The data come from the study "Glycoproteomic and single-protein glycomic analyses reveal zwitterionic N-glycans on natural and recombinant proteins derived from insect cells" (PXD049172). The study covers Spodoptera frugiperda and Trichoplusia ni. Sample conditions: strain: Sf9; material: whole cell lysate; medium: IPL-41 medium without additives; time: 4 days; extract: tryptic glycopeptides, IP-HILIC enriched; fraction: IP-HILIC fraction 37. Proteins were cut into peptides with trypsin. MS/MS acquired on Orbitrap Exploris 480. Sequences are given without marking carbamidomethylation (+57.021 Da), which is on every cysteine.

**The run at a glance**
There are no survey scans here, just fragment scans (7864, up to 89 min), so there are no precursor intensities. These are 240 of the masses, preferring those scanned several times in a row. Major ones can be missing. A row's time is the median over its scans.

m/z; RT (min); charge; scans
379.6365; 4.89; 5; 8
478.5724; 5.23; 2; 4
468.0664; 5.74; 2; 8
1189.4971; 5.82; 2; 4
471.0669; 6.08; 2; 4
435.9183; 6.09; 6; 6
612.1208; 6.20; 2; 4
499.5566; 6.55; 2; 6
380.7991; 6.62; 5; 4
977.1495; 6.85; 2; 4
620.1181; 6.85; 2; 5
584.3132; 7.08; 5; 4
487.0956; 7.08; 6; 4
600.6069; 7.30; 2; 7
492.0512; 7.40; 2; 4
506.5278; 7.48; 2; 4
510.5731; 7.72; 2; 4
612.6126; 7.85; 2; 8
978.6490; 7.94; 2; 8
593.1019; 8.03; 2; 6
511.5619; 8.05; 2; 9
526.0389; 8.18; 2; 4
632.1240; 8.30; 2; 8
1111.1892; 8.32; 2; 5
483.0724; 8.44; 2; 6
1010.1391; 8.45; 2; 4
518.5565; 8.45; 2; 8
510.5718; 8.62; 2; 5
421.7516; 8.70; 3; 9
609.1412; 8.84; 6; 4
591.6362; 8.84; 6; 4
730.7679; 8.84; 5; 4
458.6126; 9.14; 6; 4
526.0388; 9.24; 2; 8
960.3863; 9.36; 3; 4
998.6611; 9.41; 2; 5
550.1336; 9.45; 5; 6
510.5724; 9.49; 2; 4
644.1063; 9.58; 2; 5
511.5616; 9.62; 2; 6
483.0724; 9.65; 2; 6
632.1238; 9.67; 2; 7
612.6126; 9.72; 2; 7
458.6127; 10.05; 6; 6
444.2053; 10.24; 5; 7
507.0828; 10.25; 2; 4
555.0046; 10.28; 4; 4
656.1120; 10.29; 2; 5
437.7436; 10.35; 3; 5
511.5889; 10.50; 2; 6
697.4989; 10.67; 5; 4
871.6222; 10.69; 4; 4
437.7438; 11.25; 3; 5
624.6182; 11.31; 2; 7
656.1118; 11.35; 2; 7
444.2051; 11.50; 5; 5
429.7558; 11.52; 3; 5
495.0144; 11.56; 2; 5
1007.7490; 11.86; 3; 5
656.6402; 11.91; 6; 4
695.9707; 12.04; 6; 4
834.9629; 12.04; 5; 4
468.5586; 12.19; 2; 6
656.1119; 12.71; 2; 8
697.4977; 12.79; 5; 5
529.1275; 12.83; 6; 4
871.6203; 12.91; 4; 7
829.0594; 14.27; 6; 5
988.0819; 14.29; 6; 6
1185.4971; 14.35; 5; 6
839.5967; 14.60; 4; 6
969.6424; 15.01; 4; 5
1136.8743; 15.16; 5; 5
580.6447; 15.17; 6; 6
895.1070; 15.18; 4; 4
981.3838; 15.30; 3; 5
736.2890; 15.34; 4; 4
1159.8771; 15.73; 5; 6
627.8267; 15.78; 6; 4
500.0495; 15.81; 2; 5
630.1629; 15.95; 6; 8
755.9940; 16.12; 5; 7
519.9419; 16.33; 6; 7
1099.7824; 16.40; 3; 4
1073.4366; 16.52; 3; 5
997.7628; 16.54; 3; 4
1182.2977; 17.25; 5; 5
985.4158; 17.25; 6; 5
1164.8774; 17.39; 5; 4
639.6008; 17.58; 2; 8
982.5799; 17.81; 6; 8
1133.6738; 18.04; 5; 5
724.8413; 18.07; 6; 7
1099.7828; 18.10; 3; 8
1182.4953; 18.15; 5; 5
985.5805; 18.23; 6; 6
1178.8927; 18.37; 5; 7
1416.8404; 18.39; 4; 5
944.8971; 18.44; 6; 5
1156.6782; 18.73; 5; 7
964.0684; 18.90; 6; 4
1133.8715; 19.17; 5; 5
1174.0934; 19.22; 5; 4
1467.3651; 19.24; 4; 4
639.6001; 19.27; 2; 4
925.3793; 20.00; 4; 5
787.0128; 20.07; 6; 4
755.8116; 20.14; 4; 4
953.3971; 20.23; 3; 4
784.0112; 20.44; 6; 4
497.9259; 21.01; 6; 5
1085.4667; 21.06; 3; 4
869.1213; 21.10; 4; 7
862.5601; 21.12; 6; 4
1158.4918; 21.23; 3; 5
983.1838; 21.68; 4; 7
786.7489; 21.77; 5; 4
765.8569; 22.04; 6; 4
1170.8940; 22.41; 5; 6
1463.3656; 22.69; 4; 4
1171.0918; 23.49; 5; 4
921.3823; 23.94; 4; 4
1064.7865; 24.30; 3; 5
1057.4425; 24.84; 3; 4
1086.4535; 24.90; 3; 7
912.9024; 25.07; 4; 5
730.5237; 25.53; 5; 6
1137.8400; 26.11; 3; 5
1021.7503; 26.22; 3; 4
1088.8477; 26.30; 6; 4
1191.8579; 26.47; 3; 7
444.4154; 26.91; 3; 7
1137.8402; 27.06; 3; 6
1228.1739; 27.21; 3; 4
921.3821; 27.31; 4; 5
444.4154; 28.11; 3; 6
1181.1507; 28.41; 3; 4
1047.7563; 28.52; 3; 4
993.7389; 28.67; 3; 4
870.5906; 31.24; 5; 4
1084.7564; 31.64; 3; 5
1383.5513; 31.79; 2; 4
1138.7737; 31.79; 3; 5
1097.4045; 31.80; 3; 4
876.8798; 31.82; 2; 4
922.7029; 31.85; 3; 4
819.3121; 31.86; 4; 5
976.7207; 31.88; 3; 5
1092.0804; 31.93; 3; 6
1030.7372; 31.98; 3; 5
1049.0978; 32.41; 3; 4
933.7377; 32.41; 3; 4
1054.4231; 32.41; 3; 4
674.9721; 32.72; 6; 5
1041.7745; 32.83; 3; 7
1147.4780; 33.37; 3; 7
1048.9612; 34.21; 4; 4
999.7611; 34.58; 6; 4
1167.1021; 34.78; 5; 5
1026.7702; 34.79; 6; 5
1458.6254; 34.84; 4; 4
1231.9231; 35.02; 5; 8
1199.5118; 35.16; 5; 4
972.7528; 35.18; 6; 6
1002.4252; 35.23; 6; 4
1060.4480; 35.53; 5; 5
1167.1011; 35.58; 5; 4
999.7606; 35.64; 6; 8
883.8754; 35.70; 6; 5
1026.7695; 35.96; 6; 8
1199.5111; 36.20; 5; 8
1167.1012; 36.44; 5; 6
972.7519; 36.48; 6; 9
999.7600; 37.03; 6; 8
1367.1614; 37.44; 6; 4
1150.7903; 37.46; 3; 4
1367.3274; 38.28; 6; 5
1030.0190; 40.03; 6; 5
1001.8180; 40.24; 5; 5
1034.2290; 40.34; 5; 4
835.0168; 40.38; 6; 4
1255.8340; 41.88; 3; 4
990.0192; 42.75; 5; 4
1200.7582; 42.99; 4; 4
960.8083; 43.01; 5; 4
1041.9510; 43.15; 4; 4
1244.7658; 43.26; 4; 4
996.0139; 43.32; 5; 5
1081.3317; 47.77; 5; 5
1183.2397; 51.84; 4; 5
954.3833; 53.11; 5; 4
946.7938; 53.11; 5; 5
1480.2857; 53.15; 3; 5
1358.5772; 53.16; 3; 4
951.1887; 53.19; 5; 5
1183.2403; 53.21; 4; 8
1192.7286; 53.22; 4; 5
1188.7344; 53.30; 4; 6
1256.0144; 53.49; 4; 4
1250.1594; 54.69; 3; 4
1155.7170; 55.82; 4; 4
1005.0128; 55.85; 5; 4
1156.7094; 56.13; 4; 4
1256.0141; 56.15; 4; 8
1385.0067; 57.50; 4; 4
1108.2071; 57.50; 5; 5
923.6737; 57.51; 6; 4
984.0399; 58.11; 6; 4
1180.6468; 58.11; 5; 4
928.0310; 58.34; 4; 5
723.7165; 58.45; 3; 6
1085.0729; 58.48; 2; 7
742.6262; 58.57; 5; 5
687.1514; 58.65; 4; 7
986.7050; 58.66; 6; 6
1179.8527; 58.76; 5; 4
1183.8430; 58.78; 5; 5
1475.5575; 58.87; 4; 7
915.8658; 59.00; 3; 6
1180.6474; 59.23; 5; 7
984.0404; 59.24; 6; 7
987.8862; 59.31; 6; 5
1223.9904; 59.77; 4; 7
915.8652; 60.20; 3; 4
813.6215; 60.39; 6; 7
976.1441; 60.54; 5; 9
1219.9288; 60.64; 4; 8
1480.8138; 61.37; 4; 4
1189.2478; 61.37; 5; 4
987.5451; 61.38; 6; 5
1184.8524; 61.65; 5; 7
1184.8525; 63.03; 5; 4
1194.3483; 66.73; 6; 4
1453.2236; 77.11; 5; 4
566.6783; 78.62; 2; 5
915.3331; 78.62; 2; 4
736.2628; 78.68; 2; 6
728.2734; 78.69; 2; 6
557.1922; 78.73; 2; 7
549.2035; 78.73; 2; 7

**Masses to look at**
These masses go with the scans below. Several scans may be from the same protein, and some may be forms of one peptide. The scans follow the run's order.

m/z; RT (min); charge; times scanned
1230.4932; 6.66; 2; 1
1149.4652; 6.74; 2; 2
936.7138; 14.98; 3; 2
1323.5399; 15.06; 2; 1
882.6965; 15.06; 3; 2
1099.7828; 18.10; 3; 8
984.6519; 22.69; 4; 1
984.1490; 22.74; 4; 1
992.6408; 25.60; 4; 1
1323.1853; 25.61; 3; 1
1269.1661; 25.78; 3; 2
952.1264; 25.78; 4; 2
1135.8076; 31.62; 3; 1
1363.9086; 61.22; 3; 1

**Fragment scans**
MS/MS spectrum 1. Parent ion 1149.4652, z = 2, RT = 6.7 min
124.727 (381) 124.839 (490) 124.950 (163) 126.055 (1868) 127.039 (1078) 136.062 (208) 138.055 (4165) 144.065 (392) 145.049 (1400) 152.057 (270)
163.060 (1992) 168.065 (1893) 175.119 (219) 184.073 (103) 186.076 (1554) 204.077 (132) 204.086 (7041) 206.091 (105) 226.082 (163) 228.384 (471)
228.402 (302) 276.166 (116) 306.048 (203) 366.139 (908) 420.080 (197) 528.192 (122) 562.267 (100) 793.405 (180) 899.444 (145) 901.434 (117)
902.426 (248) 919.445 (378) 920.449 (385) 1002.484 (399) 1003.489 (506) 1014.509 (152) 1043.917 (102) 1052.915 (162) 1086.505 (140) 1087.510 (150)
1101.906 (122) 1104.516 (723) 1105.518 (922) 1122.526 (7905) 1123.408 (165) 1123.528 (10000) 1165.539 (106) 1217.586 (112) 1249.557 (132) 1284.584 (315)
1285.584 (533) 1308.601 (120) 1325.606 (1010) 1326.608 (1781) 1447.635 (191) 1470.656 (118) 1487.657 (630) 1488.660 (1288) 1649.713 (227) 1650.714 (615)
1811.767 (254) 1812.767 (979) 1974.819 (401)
First choice: EAESN[Glycan:HexNAc2Hex6]LTR [probable, 90%]
What each peak is: 138.055 = ox HexNAc fragment; 144.065 = ox HexNAc fragment; 168.065 = ox HexNAc-2H2O; 175.119 = y1+; 186.076 = ox HexNAc-H2O; 204.086 = ox HexNAc; 276.166 = y2+; 366.139 = ox HexHexNAc; 528.192 = ox Hex2HexNAc; 919.445 = Y0+; 920.449 = Y0+ 13C; 1122.526 = Y1+; 1123.528 = Y1+ 13C; 1325.606 = Y2+; 1487.657 = Y3+; 1649.713 = Y4+; 1811.767 = Y5+

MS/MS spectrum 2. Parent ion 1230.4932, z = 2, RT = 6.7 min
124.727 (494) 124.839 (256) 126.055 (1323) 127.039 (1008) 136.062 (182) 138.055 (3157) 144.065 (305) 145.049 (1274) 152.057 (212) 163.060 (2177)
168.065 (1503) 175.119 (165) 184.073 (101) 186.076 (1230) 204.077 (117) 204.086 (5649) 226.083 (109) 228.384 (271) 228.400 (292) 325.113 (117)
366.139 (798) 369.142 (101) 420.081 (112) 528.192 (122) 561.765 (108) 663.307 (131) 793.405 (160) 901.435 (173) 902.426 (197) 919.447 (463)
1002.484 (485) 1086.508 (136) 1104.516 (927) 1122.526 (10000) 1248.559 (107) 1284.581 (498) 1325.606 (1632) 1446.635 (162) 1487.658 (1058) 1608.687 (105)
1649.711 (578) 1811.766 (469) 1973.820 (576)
First choice: none found

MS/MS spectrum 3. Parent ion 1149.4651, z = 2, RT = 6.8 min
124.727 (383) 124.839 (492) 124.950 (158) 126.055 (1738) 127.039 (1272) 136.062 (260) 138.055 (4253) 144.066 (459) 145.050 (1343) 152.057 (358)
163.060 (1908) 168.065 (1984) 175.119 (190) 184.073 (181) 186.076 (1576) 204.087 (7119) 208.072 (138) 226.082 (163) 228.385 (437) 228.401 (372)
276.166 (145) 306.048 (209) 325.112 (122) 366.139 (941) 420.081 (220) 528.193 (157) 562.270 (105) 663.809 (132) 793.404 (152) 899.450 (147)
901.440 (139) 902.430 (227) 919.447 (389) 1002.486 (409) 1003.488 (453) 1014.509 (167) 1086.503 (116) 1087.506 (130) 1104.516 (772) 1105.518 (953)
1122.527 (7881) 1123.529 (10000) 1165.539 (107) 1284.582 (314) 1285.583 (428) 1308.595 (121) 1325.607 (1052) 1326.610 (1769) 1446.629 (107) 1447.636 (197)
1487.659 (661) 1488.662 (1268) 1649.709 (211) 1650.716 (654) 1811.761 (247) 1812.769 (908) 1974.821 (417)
First choice: EAESN[Glycan:HexNAc2Hex6]LTR [probable, 90%]
What each peak is: 138.055 = ox HexNAc fragment; 144.066 = ox HexNAc fragment; 168.065 = ox HexNAc-2H2O; 175.119 = y1+; 186.076 = ox HexNAc-H2O; 204.087 = ox HexNAc; 276.166 = y2+; 366.139 = ox HexHexNAc; 528.193 = ox Hex2HexNAc; 919.447 = Y0+; 1122.527 = Y1+; 1123.529 = Y1+ 13C; 1325.607 = Y2+; 1487.659 = Y3+; 1649.709 = Y4+; 1811.761 = Y5+

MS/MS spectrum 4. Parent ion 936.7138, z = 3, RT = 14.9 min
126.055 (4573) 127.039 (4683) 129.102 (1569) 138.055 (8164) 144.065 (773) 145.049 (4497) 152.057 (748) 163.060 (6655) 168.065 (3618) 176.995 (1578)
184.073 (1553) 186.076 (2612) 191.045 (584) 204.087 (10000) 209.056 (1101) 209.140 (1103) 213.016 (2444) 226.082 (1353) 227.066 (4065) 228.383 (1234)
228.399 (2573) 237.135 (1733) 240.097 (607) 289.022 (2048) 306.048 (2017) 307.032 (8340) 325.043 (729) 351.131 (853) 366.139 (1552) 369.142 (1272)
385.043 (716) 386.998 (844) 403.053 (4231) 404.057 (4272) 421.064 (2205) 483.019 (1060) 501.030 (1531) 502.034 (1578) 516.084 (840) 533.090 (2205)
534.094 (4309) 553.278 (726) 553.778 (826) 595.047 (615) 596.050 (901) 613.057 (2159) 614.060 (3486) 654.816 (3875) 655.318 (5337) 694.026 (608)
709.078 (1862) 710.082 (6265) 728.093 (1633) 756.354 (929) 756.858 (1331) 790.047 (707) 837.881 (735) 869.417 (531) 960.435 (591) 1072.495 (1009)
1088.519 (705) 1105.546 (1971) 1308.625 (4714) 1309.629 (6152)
First choice: no peptide assigned

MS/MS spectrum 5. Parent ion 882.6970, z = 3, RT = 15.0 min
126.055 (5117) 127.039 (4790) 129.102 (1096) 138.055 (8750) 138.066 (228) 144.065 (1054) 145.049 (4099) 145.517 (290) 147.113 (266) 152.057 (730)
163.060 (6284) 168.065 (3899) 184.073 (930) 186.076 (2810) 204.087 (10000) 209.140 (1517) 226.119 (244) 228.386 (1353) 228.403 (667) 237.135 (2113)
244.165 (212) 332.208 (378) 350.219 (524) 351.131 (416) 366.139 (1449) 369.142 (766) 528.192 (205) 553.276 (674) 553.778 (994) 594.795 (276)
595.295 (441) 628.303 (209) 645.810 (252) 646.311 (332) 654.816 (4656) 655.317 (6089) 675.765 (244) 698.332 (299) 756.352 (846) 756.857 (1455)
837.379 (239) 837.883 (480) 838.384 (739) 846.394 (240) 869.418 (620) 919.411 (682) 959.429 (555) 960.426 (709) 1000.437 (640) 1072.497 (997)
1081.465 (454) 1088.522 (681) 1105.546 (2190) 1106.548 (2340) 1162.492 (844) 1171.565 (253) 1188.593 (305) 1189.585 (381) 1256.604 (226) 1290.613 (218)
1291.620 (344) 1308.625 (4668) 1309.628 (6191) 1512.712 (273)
First choice: HVICTSFN[Glycan:HexNAc2Hex7]K [probable, 90%]
What each peak is: 129.102 = y1-H2O+; 138.055 = ox HexNAc fragment; 144.065 = ox HexNAc fragment; 147.113 = y1+; 168.065 = ox HexNAc-2H2O; 186.076 = ox HexNAc-H2O; 204.087 = ox HexNAc; 209.140 = a2+; 237.135 = b2+; 332.208 = b3-H2O+; 350.219 = b3+; 366.139 = ox HexHexNAc; 528.192 = ox Hex2HexNAc; 553.276 = Y0++; 654.816 = Y1++; 655.317 = Y1++ 13C; 698.332 = b6+; 756.352 = Y2++; 756.857 = Y2++ 13C; 837.379 = Y3++; 837.883 = Y3++ 13C; 838.384 = Y3++ 13C2; 869.418 = y7+; 1105.546 = Y0+; 1106.548 = Y0+ 13C; 1308.625 = Y1+; 1309.628 = Y1+ 13C

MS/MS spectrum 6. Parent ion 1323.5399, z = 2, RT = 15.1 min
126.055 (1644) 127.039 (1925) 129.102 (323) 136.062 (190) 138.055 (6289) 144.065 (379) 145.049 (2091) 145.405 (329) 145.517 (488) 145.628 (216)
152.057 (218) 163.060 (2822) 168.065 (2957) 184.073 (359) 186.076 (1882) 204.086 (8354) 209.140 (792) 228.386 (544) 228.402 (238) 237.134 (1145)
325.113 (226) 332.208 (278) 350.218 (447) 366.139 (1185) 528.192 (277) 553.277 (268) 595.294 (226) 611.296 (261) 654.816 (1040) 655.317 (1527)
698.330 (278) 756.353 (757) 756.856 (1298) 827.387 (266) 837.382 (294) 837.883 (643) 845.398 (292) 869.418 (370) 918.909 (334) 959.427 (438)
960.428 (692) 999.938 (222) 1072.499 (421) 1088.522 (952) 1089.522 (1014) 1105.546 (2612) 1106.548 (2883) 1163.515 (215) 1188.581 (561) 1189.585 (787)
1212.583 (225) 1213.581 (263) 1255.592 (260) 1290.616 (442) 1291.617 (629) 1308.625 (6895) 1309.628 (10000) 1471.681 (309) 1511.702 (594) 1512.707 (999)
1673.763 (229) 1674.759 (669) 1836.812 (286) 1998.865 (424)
First choice: HVICTSFN[Glycan:HexNAc2Hex7]K [probable, 90%]
What each peak is: 129.102 = y1-H2O+; 138.055 = ox HexNAc fragment; 144.065 = ox HexNAc fragment; 168.065 = ox HexNAc-2H2O; 186.076 = ox HexNAc-H2O; 204.086 = ox HexNAc; 209.140 = a2+; 237.134 = b2+; 332.208 = b3-H2O+; 350.218 = b3+; 366.139 = ox HexHexNAc; 528.192 = ox Hex2HexNAc; 553.277 = Y0++; 611.296 = b5+; 654.816 = Y1++; 655.317 = Y1++ 13C; 698.330 = b6+; 756.353 = Y2++; 756.856 = Y2++ 13C; 827.387 = b7-H2O+; 837.382 = Y3++; 845.398 = b7+; 869.418 = y7+; 1105.546 = Y0+; 1106.548 = Y0+ 13C; 1308.625 = Y1+; 1309.628 = Y1+ 13C; 1511.702 = Y2+; 1512.707 = Y2+ 13C; 1673.763 = Y3+

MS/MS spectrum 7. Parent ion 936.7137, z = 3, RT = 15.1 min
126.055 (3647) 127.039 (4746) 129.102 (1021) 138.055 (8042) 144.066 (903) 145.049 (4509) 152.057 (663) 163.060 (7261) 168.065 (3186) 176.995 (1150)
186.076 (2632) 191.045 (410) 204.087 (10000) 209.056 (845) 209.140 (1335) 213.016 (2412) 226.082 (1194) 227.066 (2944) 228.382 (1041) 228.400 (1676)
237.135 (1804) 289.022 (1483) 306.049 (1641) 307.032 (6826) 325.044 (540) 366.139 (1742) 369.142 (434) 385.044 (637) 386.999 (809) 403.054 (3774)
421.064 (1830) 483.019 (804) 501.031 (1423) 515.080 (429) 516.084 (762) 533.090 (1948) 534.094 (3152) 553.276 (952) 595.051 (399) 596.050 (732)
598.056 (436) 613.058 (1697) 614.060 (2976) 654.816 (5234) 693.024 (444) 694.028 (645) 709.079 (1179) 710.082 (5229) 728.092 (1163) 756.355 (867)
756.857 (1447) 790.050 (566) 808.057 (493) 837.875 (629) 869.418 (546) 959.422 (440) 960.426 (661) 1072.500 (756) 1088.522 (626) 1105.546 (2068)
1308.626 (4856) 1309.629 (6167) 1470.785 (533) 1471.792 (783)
First choice: HVICTSFN[Glycan:HexNAc2Hex8]K [probable, 90%]
What each peak is: 129.102 = y1-H2O+; 138.055 = ox HexNAc fragment; 144.066 = ox HexNAc fragment; 168.065 = ox HexNAc-2H2O; 186.076 = ox HexNAc-H2O; 204.087 = ox HexNAc; 209.140 = a2+; 237.135 = b2+; 366.139 = ox HexHexNAc; 553.276 = Y0++; 654.816 = Y1++; 756.355 = Y2++; 756.857 = Y2++ 13C; 869.418 = y7+; 959.422 = b8+; 1105.546 = Y0+; 1308.626 = Y1+; 1309.629 = Y1+ 13C

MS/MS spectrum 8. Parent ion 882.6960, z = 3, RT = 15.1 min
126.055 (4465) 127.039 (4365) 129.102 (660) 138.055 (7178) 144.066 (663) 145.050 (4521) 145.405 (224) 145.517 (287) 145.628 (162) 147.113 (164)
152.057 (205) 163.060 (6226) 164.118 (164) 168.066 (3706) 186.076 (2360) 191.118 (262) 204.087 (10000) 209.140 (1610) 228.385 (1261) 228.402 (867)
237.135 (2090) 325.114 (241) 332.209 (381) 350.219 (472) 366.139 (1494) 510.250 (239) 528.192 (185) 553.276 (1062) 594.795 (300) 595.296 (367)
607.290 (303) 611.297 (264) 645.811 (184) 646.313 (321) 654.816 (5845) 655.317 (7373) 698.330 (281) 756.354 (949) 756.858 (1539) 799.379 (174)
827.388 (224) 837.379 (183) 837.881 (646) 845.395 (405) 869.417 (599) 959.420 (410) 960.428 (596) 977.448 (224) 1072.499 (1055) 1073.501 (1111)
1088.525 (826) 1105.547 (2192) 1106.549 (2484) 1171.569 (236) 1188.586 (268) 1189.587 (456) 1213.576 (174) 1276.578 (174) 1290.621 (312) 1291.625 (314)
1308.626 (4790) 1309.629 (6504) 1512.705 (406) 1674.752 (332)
First choice: HVICTSFN[Glycan:HexNAc2Hex7]K [probable, 90%]
What each peak is: 129.102 = y1-H2O+; 138.055 = ox HexNAc fragment; 144.066 = ox HexNAc fragment; 147.113 = y1+; 168.066 = ox HexNAc-2H2O; 186.076 = ox HexNAc-H2O; 204.087 = ox HexNAc; 209.140 = a2+; 237.135 = b2+; 332.209 = b3-H2O+; 350.219 = b3+; 366.139 = ox HexHexNAc; 510.250 = b4+; 528.192 = ox Hex2HexNAc; 553.276 = Y0++; 611.297 = b5+; 654.816 = Y1++; 655.317 = Y1++ 13C; 698.330 = b6+; 756.354 = Y2++; 756.858 = Y2++ 13C; 827.388 = b7-H2O+; 837.379 = Y3++; 845.395 = b7+; 869.417 = y7+; 1105.547 = Y0+; 1106.549 = Y0+ 13C; 1308.626 = Y1+; 1309.629 = Y1+ 13C

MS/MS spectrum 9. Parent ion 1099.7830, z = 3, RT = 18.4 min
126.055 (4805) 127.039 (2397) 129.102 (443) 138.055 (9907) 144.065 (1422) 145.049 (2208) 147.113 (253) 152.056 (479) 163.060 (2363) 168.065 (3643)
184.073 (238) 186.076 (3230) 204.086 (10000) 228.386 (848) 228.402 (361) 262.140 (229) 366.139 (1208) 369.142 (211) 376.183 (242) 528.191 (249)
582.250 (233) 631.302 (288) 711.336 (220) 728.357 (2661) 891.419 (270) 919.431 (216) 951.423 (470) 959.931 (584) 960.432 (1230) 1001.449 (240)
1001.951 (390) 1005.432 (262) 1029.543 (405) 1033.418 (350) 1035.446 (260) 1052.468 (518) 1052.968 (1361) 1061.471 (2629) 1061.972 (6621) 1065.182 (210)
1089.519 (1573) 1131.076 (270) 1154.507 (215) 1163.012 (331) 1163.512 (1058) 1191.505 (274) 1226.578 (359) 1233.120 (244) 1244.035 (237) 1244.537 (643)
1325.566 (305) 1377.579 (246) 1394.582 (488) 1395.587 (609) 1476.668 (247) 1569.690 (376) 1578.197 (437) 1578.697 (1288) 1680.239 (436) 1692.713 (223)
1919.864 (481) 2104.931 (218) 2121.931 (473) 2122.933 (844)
First choice: ENYN[Glycan:HexNAc2Hex6]ATHPTYPPSANDK [probable, 90%]
What each peak is: 129.102 = y1-H2O+; 138.055 = ox HexNAc fragment; 144.065 = ox HexNAc fragment; 147.113 = y1+; 168.065 = ox HexNAc-2H2O; 186.076 = ox HexNAc-H2O; 204.086 = ox HexNAc; 262.140 = y2+; 366.139 = ox HexHexNAc; 376.183 = y3+; 528.191 = ox Hex2HexNAc; 582.250 = int. PPSAND; 631.302 = y6+; 711.336 = y7-NH3+; 728.357 = y7+; 891.419 = y8+; 959.931 = Y0++; 960.432 = Y0++ 13C; 1061.471 = Y1++; 1089.519 = y10+; 1163.012 = Y2++; 1163.512 = a10+; 1191.505 = b10+; 1226.578 = y11+; 1244.035 = Y3++; 1244.537 = Y3++ 13C; 2121.931 = Y1+; 2122.933 = Y1+ 13C

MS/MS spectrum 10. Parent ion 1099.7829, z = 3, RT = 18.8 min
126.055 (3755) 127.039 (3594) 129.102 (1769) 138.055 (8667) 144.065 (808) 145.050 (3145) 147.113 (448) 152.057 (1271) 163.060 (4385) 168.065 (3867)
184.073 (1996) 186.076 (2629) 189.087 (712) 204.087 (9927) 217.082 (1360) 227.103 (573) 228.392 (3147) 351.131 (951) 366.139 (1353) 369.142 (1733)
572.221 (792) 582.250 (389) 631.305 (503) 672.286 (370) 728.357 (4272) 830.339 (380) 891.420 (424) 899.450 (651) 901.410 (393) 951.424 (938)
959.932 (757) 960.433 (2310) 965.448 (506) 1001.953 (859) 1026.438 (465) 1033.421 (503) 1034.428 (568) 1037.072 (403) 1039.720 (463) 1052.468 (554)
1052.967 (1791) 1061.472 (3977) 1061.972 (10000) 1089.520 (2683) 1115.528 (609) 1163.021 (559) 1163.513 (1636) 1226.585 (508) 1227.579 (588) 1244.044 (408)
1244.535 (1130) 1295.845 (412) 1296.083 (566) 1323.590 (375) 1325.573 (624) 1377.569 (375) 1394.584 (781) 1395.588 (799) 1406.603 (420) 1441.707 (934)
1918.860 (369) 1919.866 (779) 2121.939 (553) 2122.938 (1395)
First choice: ENYN[Glycan:HexNAc2Hex6]ATHPTYPPSANDK [probable, 90%]
What each peak is: 129.102 = y1-H2O+; 138.055 = ox HexNAc fragment; 144.065 = ox HexNAc fragment; 147.113 = y1+; 168.065 = ox HexNAc-2H2O; 186.076 = ox HexNAc-H2O; 204.087 = ox HexNAc; 366.139 = ox HexHexNAc; 582.250 = int. PPSAND; 631.305 = y6+; 728.357 = y7+; 830.339 = b7+; 891.420 = y8+; 959.932 = Y0++; 1061.472 = Y1++; 1089.520 = y10+; 1163.021 = Y2++; 1226.585 = y11+; 1227.579 = y11+ 13C; 1244.044 = Y3++; 1918.860 = Y0+; 1919.866 = Y0+ 13C; 2121.939 = Y1+

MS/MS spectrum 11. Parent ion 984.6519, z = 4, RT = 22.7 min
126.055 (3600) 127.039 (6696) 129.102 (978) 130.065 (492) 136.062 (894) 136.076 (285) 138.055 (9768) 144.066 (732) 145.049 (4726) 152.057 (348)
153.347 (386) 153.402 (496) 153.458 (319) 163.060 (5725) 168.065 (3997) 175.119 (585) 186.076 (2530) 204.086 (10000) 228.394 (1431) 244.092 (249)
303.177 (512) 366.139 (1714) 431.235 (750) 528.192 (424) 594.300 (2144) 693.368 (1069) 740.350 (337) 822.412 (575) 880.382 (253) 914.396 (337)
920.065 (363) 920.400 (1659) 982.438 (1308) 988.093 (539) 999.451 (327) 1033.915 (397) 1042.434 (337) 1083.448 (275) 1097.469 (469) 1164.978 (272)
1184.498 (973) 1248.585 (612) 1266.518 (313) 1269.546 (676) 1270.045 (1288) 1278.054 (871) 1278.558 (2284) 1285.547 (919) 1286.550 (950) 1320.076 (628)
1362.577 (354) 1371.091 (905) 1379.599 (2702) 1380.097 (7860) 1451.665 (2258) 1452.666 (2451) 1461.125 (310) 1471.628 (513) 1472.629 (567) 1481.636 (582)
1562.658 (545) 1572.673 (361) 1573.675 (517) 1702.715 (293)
First choice: KVCTNHN[Glycan:HexNAc2Hex6]ETWTSDCEVYQQR selected as M+2 [probable, 90%]
What each peak is: 136.076 = imm(Y); 138.055 = ox HexNAc fragment; 144.066 = ox HexNAc fragment; 168.065 = ox HexNAc-2H2O; 175.119 = y1+; 186.076 = ox HexNAc-H2O; 204.086 = ox HexNAc; 244.092 = int. NE; 303.177 = y2+; 366.139 = ox HexHexNAc; 431.235 = y3+; 528.192 = ox Hex2HexNAc; 594.300 = y4+; 693.368 = y5+; 740.350 = b6+; 822.412 = y6+; 920.065 = Y1+++; 920.400 = Y1+++ 13C; 982.438 = y7+; 1097.469 = y8+; 1184.498 = y9+; 1278.054 = Y0++; 1278.558 = Y0++ 13C; 1285.547 = y10+; 1286.550 = y10+ 13C; 1379.599 = Y1++; 1380.097 = Y1++ 13C; 1471.628 = y11+; 1472.629 = y11+ 13C; 1572.673 = y12+; 1573.675 = b13+

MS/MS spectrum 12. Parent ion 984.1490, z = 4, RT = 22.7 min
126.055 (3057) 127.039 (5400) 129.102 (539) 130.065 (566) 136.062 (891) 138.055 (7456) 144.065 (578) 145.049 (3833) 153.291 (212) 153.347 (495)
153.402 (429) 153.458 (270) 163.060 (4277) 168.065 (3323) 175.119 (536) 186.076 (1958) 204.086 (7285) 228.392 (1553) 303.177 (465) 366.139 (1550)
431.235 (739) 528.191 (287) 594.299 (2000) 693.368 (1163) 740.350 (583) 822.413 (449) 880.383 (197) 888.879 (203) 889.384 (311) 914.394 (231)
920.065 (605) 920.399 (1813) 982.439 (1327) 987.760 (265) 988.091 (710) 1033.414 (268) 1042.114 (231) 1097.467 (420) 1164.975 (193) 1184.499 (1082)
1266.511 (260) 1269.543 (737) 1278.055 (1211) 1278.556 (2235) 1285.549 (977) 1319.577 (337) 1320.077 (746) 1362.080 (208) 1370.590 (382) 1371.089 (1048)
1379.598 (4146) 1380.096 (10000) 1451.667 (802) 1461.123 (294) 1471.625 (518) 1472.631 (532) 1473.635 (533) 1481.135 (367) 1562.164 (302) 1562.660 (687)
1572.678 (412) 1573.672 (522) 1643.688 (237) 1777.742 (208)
First choice: KVCTNHN[Glycan:HexNAc2Hex6]ETWTSDCEVYQQR [probable, 90%]
What each peak is: 138.055 = ox HexNAc fragment; 144.065 = ox HexNAc fragment; 168.065 = ox HexNAc-2H2O; 175.119 = y1+; 186.076 = ox HexNAc-H2O; 204.086 = ox HexNAc; 303.177 = y2+; 366.139 = ox HexHexNAc; 431.235 = y3+; 528.191 = ox Hex2HexNAc; 594.299 = y4+; 693.368 = y5+; 740.350 = b6+; 822.413 = y6+; 920.065 = Y1+++; 920.399 = Y1+++ 13C; 982.439 = y7+; 987.760 = Y2+++; 988.091 = Y2+++ 13C; 1097.467 = y8+; 1184.499 = y9+; 1278.055 = Y0++; 1278.556 = Y0++ 13C; 1285.549 = y10+; 1379.598 = Y1++; 1380.096 = Y1++ 13C; 1471.625 = y11+; 1472.631 = y11+ 13C; 1473.635 = y11+ 13C2; 1481.135 = Y2++; 1562.164 = Y3++; 1562.660 = Y3++ 13C; 1572.678 = y12+; 1573.672 = b13+

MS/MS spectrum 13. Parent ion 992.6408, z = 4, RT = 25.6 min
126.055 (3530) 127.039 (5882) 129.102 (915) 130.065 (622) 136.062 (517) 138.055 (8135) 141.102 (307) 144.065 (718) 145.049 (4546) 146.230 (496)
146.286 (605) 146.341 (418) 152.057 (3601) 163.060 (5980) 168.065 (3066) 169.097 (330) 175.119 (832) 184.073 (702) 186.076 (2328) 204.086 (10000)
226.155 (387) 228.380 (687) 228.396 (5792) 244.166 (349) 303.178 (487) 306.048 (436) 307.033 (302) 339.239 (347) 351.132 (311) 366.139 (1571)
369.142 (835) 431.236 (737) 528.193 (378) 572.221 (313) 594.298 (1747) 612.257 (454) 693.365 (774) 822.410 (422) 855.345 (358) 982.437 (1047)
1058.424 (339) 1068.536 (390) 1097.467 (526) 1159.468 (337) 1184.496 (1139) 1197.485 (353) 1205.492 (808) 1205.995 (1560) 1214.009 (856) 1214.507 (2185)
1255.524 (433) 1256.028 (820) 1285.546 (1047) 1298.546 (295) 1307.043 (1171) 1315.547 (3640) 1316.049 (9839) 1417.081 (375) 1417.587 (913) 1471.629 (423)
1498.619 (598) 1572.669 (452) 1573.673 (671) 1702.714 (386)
First choice: VCTNHN[Glycan:HexNAc2Hex7]ETWTSDCEVYQQR [probable, 90%]
What each peak is: 138.055 = ox HexNAc fragment; 144.065 = ox HexNAc fragment; 168.065 = ox HexNAc-2H2O; 175.119 = y1+; 186.076 = ox HexNAc-H2O; 204.086 = ox HexNAc; 303.178 = y2+; 366.139 = ox HexHexNAc; 431.236 = y3+; 528.193 = ox Hex2HexNAc; 594.298 = y4+; 612.257 = b5+; 693.365 = y5+; 822.410 = y6+; 855.345 = b7+; 982.437 = y7+; 1097.467 = y8+; 1184.496 = y9+; 1214.009 = Y0++; 1214.507 = Y0++ 13C; 1285.546 = y10+; 1315.547 = Y1++; 1316.049 = Y1++ 13C; 1417.081 = Y2++; 1417.587 = Y2++ 13C; 1471.629 = y11+; 1572.669 = y12+; 1573.673 = y12+ 13C

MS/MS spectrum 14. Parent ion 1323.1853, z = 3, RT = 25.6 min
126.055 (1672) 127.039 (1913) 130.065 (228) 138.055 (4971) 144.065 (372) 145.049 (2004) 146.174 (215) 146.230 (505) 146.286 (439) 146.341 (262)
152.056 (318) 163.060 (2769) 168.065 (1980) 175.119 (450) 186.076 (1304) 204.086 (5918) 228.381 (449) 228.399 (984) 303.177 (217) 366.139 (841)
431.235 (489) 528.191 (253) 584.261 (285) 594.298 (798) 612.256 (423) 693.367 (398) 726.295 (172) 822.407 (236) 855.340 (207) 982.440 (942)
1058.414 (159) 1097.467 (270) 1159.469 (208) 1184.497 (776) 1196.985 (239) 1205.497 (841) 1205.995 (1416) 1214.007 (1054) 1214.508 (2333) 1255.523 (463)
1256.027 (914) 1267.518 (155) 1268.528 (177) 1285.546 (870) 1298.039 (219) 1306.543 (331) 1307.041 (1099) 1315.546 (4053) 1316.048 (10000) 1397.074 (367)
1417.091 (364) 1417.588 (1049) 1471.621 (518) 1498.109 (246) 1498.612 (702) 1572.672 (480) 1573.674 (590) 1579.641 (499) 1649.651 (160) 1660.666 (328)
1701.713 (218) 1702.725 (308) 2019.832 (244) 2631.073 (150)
First choice: VCTNHN[Glycan:HexNAc2Hex7]ETWTSDCEVYQQR [probable, 90%]
What each peak is: 138.055 = ox HexNAc fragment; 144.065 = ox HexNAc fragment; 168.065 = ox HexNAc-2H2O; 175.119 = y1+; 186.076 = ox HexNAc-H2O; 204.086 = ox HexNAc; 303.177 = y2+; 366.139 = ox HexHexNAc; 431.235 = y3+; 528.191 = ox Hex2HexNAc; 584.261 = a5+; 594.298 = y4+; 612.256 = b5+; 693.367 = y5+; 726.295 = b6+; 822.407 = y6+; 855.340 = b7+; 982.440 = y7+; 1097.467 = y8+; 1184.497 = y9+; 1214.007 = Y0++; 1214.508 = Y0++ 13C; 1268.528 = y10-NH3+; 1285.546 = y10+; 1315.546 = Y1++; 1316.048 = Y1++ 13C; 1417.091 = Y2++; 1417.588 = Y2++ 13C; 1471.621 = y11+; 1498.109 = Y3++; 1498.612 = Y3++ 13C; 1572.672 = y12+; 1573.674 = y12+ 13C; 1701.713 = y13+; 1702.725 = y13+ 13C

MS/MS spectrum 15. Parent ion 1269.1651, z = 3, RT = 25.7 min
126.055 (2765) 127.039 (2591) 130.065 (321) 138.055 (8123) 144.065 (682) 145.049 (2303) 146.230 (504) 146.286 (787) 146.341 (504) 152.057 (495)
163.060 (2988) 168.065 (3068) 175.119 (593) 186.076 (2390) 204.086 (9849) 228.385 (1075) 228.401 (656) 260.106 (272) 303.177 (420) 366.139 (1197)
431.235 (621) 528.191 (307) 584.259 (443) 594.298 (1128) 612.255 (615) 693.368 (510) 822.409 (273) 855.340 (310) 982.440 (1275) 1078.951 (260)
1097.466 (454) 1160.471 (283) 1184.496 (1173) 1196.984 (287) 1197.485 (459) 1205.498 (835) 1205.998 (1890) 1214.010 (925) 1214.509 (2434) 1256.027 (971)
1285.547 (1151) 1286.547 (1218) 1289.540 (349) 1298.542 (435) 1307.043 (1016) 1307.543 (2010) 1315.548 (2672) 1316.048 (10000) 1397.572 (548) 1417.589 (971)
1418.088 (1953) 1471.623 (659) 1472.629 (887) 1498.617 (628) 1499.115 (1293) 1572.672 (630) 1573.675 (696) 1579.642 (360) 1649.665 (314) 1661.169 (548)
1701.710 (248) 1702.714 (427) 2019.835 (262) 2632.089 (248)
First choice: VCTNHN[Glycan:HexNAc2Hex6]ETWTSDCEVYQQR [probable, 90%]
What each peak is: 138.055 = ox HexNAc fragment; 144.065 = ox HexNAc fragment; 168.065 = ox HexNAc-2H2O; 175.119 = y1+; 186.076 = ox HexNAc-H2O; 204.086 = ox HexNAc; 260.106 = b2+; 303.177 = y2+; 366.139 = ox HexHexNAc; 431.235 = y3+; 528.191 = ox Hex2HexNAc; 584.259 = a5+; 594.298 = y4+; 612.255 = b5+; 693.368 = y5+; 822.409 = y6+; 855.340 = b7+; 982.440 = y7+; 1097.466 = y8+; 1184.496 = y9+; 1214.010 = Y0++; 1214.509 = Y0++ 13C; 1285.547 = y10+; 1286.547 = y10+ 13C; 1315.548 = Y1++; 1471.623 = y11+; 1472.629 = y11+ 13C; 1572.672 = y12+; 1573.675 = y12+ 13C; 1701.710 = y13+; 1702.714 = y13+ 13C

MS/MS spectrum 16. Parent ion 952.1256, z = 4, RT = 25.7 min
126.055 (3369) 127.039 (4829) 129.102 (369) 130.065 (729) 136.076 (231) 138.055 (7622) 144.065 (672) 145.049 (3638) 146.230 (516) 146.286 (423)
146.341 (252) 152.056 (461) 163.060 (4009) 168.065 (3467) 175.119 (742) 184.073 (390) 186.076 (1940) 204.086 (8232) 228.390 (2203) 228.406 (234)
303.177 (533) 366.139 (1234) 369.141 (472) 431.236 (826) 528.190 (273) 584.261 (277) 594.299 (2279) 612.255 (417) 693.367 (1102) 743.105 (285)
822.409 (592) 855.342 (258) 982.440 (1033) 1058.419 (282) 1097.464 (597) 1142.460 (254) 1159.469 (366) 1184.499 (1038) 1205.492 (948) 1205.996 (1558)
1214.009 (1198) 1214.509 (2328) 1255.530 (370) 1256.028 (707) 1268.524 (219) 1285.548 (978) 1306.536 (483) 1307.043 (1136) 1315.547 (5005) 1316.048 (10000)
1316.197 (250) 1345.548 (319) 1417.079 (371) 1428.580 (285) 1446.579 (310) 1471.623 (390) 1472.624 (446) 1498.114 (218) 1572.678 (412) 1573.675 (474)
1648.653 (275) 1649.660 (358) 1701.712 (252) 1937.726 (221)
First choice: VCTNHN[Glycan:HexNAc2Hex6]ETWTSDCEVYQQR [probable, 90%]
What each peak is: 136.076 = imm(Y); 138.055 = ox HexNAc fragment; 144.065 = ox HexNAc fragment; 168.065 = ox HexNAc-2H2O; 175.119 = y1+; 186.076 = ox HexNAc-H2O; 204.086 = ox HexNAc; 303.177 = y2+; 366.139 = ox HexHexNAc; 431.236 = y3+; 528.190 = ox Hex2HexNAc; 584.261 = a5+; 594.299 = y4+; 612.255 = b5+; 693.367 = y5+; 822.409 = y6+; 855.342 = b7+; 982.440 = y7+; 1097.464 = y8+; 1142.460 = b9+; 1184.499 = y9+; 1214.009 = Y0++; 1214.509 = Y0++ 13C; 1268.524 = y10-NH3+; 1285.548 = y10+; 1315.547 = Y1++; 1316.048 = Y1++ 13C; 1417.079 = Y2++; 1471.623 = y11+; 1472.624 = y11+ 13C; 1498.114 = Y3++; 1572.678 = y12+; 1573.675 = y12+ 13C; 1701.712 = y13+

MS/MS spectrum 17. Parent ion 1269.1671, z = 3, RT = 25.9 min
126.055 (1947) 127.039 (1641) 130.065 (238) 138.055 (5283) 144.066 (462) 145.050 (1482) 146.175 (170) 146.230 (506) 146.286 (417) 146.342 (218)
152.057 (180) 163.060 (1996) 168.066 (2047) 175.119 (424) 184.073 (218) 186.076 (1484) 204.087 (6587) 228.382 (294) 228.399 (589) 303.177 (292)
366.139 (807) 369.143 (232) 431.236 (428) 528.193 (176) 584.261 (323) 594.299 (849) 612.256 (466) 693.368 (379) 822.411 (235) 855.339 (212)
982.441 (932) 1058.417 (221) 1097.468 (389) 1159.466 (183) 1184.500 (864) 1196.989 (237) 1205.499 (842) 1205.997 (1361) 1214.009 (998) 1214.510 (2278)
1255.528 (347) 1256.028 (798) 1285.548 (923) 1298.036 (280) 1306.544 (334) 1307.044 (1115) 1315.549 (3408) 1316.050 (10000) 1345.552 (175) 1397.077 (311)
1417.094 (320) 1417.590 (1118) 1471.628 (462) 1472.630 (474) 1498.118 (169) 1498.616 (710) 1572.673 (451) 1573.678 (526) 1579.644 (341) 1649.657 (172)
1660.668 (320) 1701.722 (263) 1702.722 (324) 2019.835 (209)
First choice: VCTNHN[Glycan:HexNAc2Hex6]ETWTSDCEVYQQR [probable, 90%]
What each peak is: 138.055 = ox HexNAc fragment; 144.066 = ox HexNAc fragment; 168.066 = ox HexNAc-2H2O; 175.119 = y1+; 186.076 = ox HexNAc-H2O; 204.087 = ox HexNAc; 303.177 = y2+; 366.139 = ox HexHexNAc; 431.236 = y3+; 528.193 = ox Hex2HexNAc; 584.261 = a5+; 594.299 = y4+; 612.256 = b5+; 693.368 = y5+; 822.411 = y6+; 855.339 = b7+; 982.441 = y7+; 1097.468 = y8+; 1184.500 = y9+; 1214.009 = Y0++; 1214.510 = Y0++ 13C; 1285.548 = y10+; 1315.549 = Y1++; 1316.050 = Y1++ 13C; 1417.094 = Y2++; 1471.628 = y11+; 1472.630 = y11+ 13C; 1498.118 = Y3++; 1572.673 = y12+; 1573.678 = y12+ 13C; 1701.722 = y13+; 1702.722 = y13+ 13C

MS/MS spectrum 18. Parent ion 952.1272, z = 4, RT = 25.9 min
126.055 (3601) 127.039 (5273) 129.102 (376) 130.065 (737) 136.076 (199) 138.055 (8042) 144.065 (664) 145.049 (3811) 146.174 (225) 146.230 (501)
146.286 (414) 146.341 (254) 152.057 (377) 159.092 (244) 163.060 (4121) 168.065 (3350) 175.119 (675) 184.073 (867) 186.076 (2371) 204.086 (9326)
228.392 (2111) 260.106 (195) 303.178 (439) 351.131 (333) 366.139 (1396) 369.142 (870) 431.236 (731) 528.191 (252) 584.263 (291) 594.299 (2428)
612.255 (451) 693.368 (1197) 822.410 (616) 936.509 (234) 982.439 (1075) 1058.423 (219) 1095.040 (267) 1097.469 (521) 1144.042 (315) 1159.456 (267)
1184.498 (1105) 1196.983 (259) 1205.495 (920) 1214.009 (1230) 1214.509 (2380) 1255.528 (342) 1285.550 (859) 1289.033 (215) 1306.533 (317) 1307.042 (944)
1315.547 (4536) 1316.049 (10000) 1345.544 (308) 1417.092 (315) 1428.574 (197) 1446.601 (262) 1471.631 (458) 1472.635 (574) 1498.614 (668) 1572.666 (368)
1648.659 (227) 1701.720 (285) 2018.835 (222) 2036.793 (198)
First choice: VCTNHN[Glycan:HexNAc2Hex6]ETWTSDCEVYQQR [probable, 90%]
What each peak is: 136.076 = imm(Y); 138.055 = ox HexNAc fragment; 144.065 = ox HexNAc fragment; 159.092 = imm(W); 168.065 = ox HexNAc-2H2O; 175.119 = y1+; 186.076 = ox HexNAc-H2O; 204.086 = ox HexNAc; 260.106 = b2+; 303.178 = y2+; 366.139 = ox HexHexNAc; 431.236 = y3+; 528.191 = ox Hex2HexNAc; 584.263 = a5+; 594.299 = y4+; 612.255 = b5+; 693.368 = y5+; 822.410 = y6+; 982.439 = y7+; 1097.469 = y8+; 1184.498 = y9+; 1214.009 = Y0++; 1214.509 = Y0++ 13C; 1285.550 = y10+; 1315.547 = Y1++; 1316.049 = Y1++ 13C; 1417.092 = Y2++; 1471.631 = y11+; 1472.635 = y11+ 13C; 1572.666 = y12+; 1701.720 = y13+

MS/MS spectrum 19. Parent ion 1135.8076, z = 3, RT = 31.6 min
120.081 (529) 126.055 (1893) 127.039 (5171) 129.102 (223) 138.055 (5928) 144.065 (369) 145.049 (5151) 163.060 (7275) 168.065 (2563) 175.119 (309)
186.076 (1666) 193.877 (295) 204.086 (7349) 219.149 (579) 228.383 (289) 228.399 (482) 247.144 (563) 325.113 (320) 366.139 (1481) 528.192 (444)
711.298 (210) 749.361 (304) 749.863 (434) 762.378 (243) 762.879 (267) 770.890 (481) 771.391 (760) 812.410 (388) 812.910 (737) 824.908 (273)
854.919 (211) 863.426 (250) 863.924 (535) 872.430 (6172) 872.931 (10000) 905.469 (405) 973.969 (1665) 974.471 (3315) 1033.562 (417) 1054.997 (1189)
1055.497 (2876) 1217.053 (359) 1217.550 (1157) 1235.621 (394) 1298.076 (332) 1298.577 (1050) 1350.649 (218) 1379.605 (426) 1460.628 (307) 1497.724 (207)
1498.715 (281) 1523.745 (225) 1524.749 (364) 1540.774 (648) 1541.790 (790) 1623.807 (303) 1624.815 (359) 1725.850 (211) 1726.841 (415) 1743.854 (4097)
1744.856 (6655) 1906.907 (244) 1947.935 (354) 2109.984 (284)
First choice: VFFDSDKSNIVN[Glycan:HexNAc2Hex9]R [probable, 90%]
What each peak is: 120.081 = imm(F); 138.055 = ox HexNAc fragment; 144.065 = ox HexNAc fragment; 168.065 = ox HexNAc-2H2O; 175.119 = y1+; 186.076 = ox HexNAc-H2O; 204.086 = ox HexNAc; 219.149 = a2+; 247.144 = b2+; 366.139 = ox HexHexNAc; 528.192 = ox Hex2HexNAc; 711.298 = b6+; 770.890 = Y0++; 771.391 = Y0++ 13C; 872.430 = Y1++; 872.931 = Y1++ 13C; 973.969 = Y2++; 974.471 = Y2++ 13C; 1054.997 = Y3++; 1055.497 = Y3++ 13C; 1217.053 = Y5++; 1540.774 = Y0+; 1541.790 = Y0+ 13C; 1743.854 = Y1+; 1744.856 = Y1+ 13C

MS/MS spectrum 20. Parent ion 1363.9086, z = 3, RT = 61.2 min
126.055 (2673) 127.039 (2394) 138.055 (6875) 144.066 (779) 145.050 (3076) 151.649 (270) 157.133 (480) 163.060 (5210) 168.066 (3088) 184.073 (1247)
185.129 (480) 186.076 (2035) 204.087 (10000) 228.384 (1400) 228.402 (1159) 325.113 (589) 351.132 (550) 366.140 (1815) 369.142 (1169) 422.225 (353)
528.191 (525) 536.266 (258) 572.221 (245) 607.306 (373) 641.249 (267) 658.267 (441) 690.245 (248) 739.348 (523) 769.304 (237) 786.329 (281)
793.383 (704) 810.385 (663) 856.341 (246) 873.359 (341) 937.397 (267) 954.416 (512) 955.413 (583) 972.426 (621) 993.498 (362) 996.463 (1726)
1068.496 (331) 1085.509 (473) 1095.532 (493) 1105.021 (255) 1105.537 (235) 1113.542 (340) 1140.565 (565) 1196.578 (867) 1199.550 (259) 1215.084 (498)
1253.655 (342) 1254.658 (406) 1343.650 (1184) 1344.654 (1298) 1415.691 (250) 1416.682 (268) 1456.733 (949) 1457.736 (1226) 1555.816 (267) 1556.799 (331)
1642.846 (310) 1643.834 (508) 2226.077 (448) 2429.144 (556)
First choice: unknown

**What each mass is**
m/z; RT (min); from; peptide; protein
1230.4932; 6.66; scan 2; not assigned; -
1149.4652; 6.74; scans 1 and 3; EAESN[Glycan:HexNAc2Hex6]LTR; SPARC (A0A9R0D5F5)
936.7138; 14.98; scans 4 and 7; HVICTSFN[Glycan:HexNAc2Hex8]K; Integrin alpha-PS1 isoform X1 (A0A9R0D4A8)
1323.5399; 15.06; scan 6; HVICTSFN[Glycan:HexNAc2Hex7]K; Integrin alpha-PS1 isoform X1 (A0A9R0D4A8)
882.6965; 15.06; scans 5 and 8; HVICTSFN[Glycan:HexNAc2Hex7]K; Integrin alpha-PS1 isoform X1 (A0A9R0D4A8)
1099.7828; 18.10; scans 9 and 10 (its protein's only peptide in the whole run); ENYN[Glycan:HexNAc2Hex6]ATHPTYPPSANDK; Putative alpha-L-fucosidase (A0A9R0D1T3) (rests on one peptide)
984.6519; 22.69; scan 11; KVCTNHN[Glycan:HexNAc2Hex6]ETWTSDCEVYQQR selected as M+2; SPARC (A0A9R0D5F5)
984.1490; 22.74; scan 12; KVCTNHN[Glycan:HexNAc2Hex6]ETWTSDCEVYQQR; SPARC (A0A9R0D5F5)
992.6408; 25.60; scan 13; VCTNHN[Glycan:HexNAc2Hex7]ETWTSDCEVYQQR; SPARC (A0A9R0D5F5)
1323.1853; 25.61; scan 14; VCTNHN[Glycan:HexNAc2Hex7]ETWTSDCEVYQQR; SPARC (A0A9R0D5F5)
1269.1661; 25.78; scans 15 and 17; VCTNHN[Glycan:HexNAc2Hex6]ETWTSDCEVYQQR; SPARC (A0A9R0D5F5)
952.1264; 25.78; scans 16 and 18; VCTNHN[Glycan:HexNAc2Hex6]ETWTSDCEVYQQR; SPARC (A0A9R0D5F5)
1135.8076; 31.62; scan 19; VFFDSDKSNIVN[Glycan:HexNAc2Hex9]R; Integrin alpha-PS1 isoform X1 (A0A9R0D4A8)
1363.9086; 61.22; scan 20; not assigned; -

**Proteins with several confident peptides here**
- Scans 1, 3, 11, 12, 13, 14, 15, 16, 17 and 18: 3 peptides of SPARC (LOC118269687, A0A9R0D5F5). These scans cover residues 138-157 and 228-235 of its 322 residues.
- Scans 5, 6, 7, 8 and 19: 2 peptides of Integrin alpha-PS1 isoform X1 (LOC118268865, A0A9R0D4A8). These scans cover residues 550-562 and 711-719 of its 1118 residues.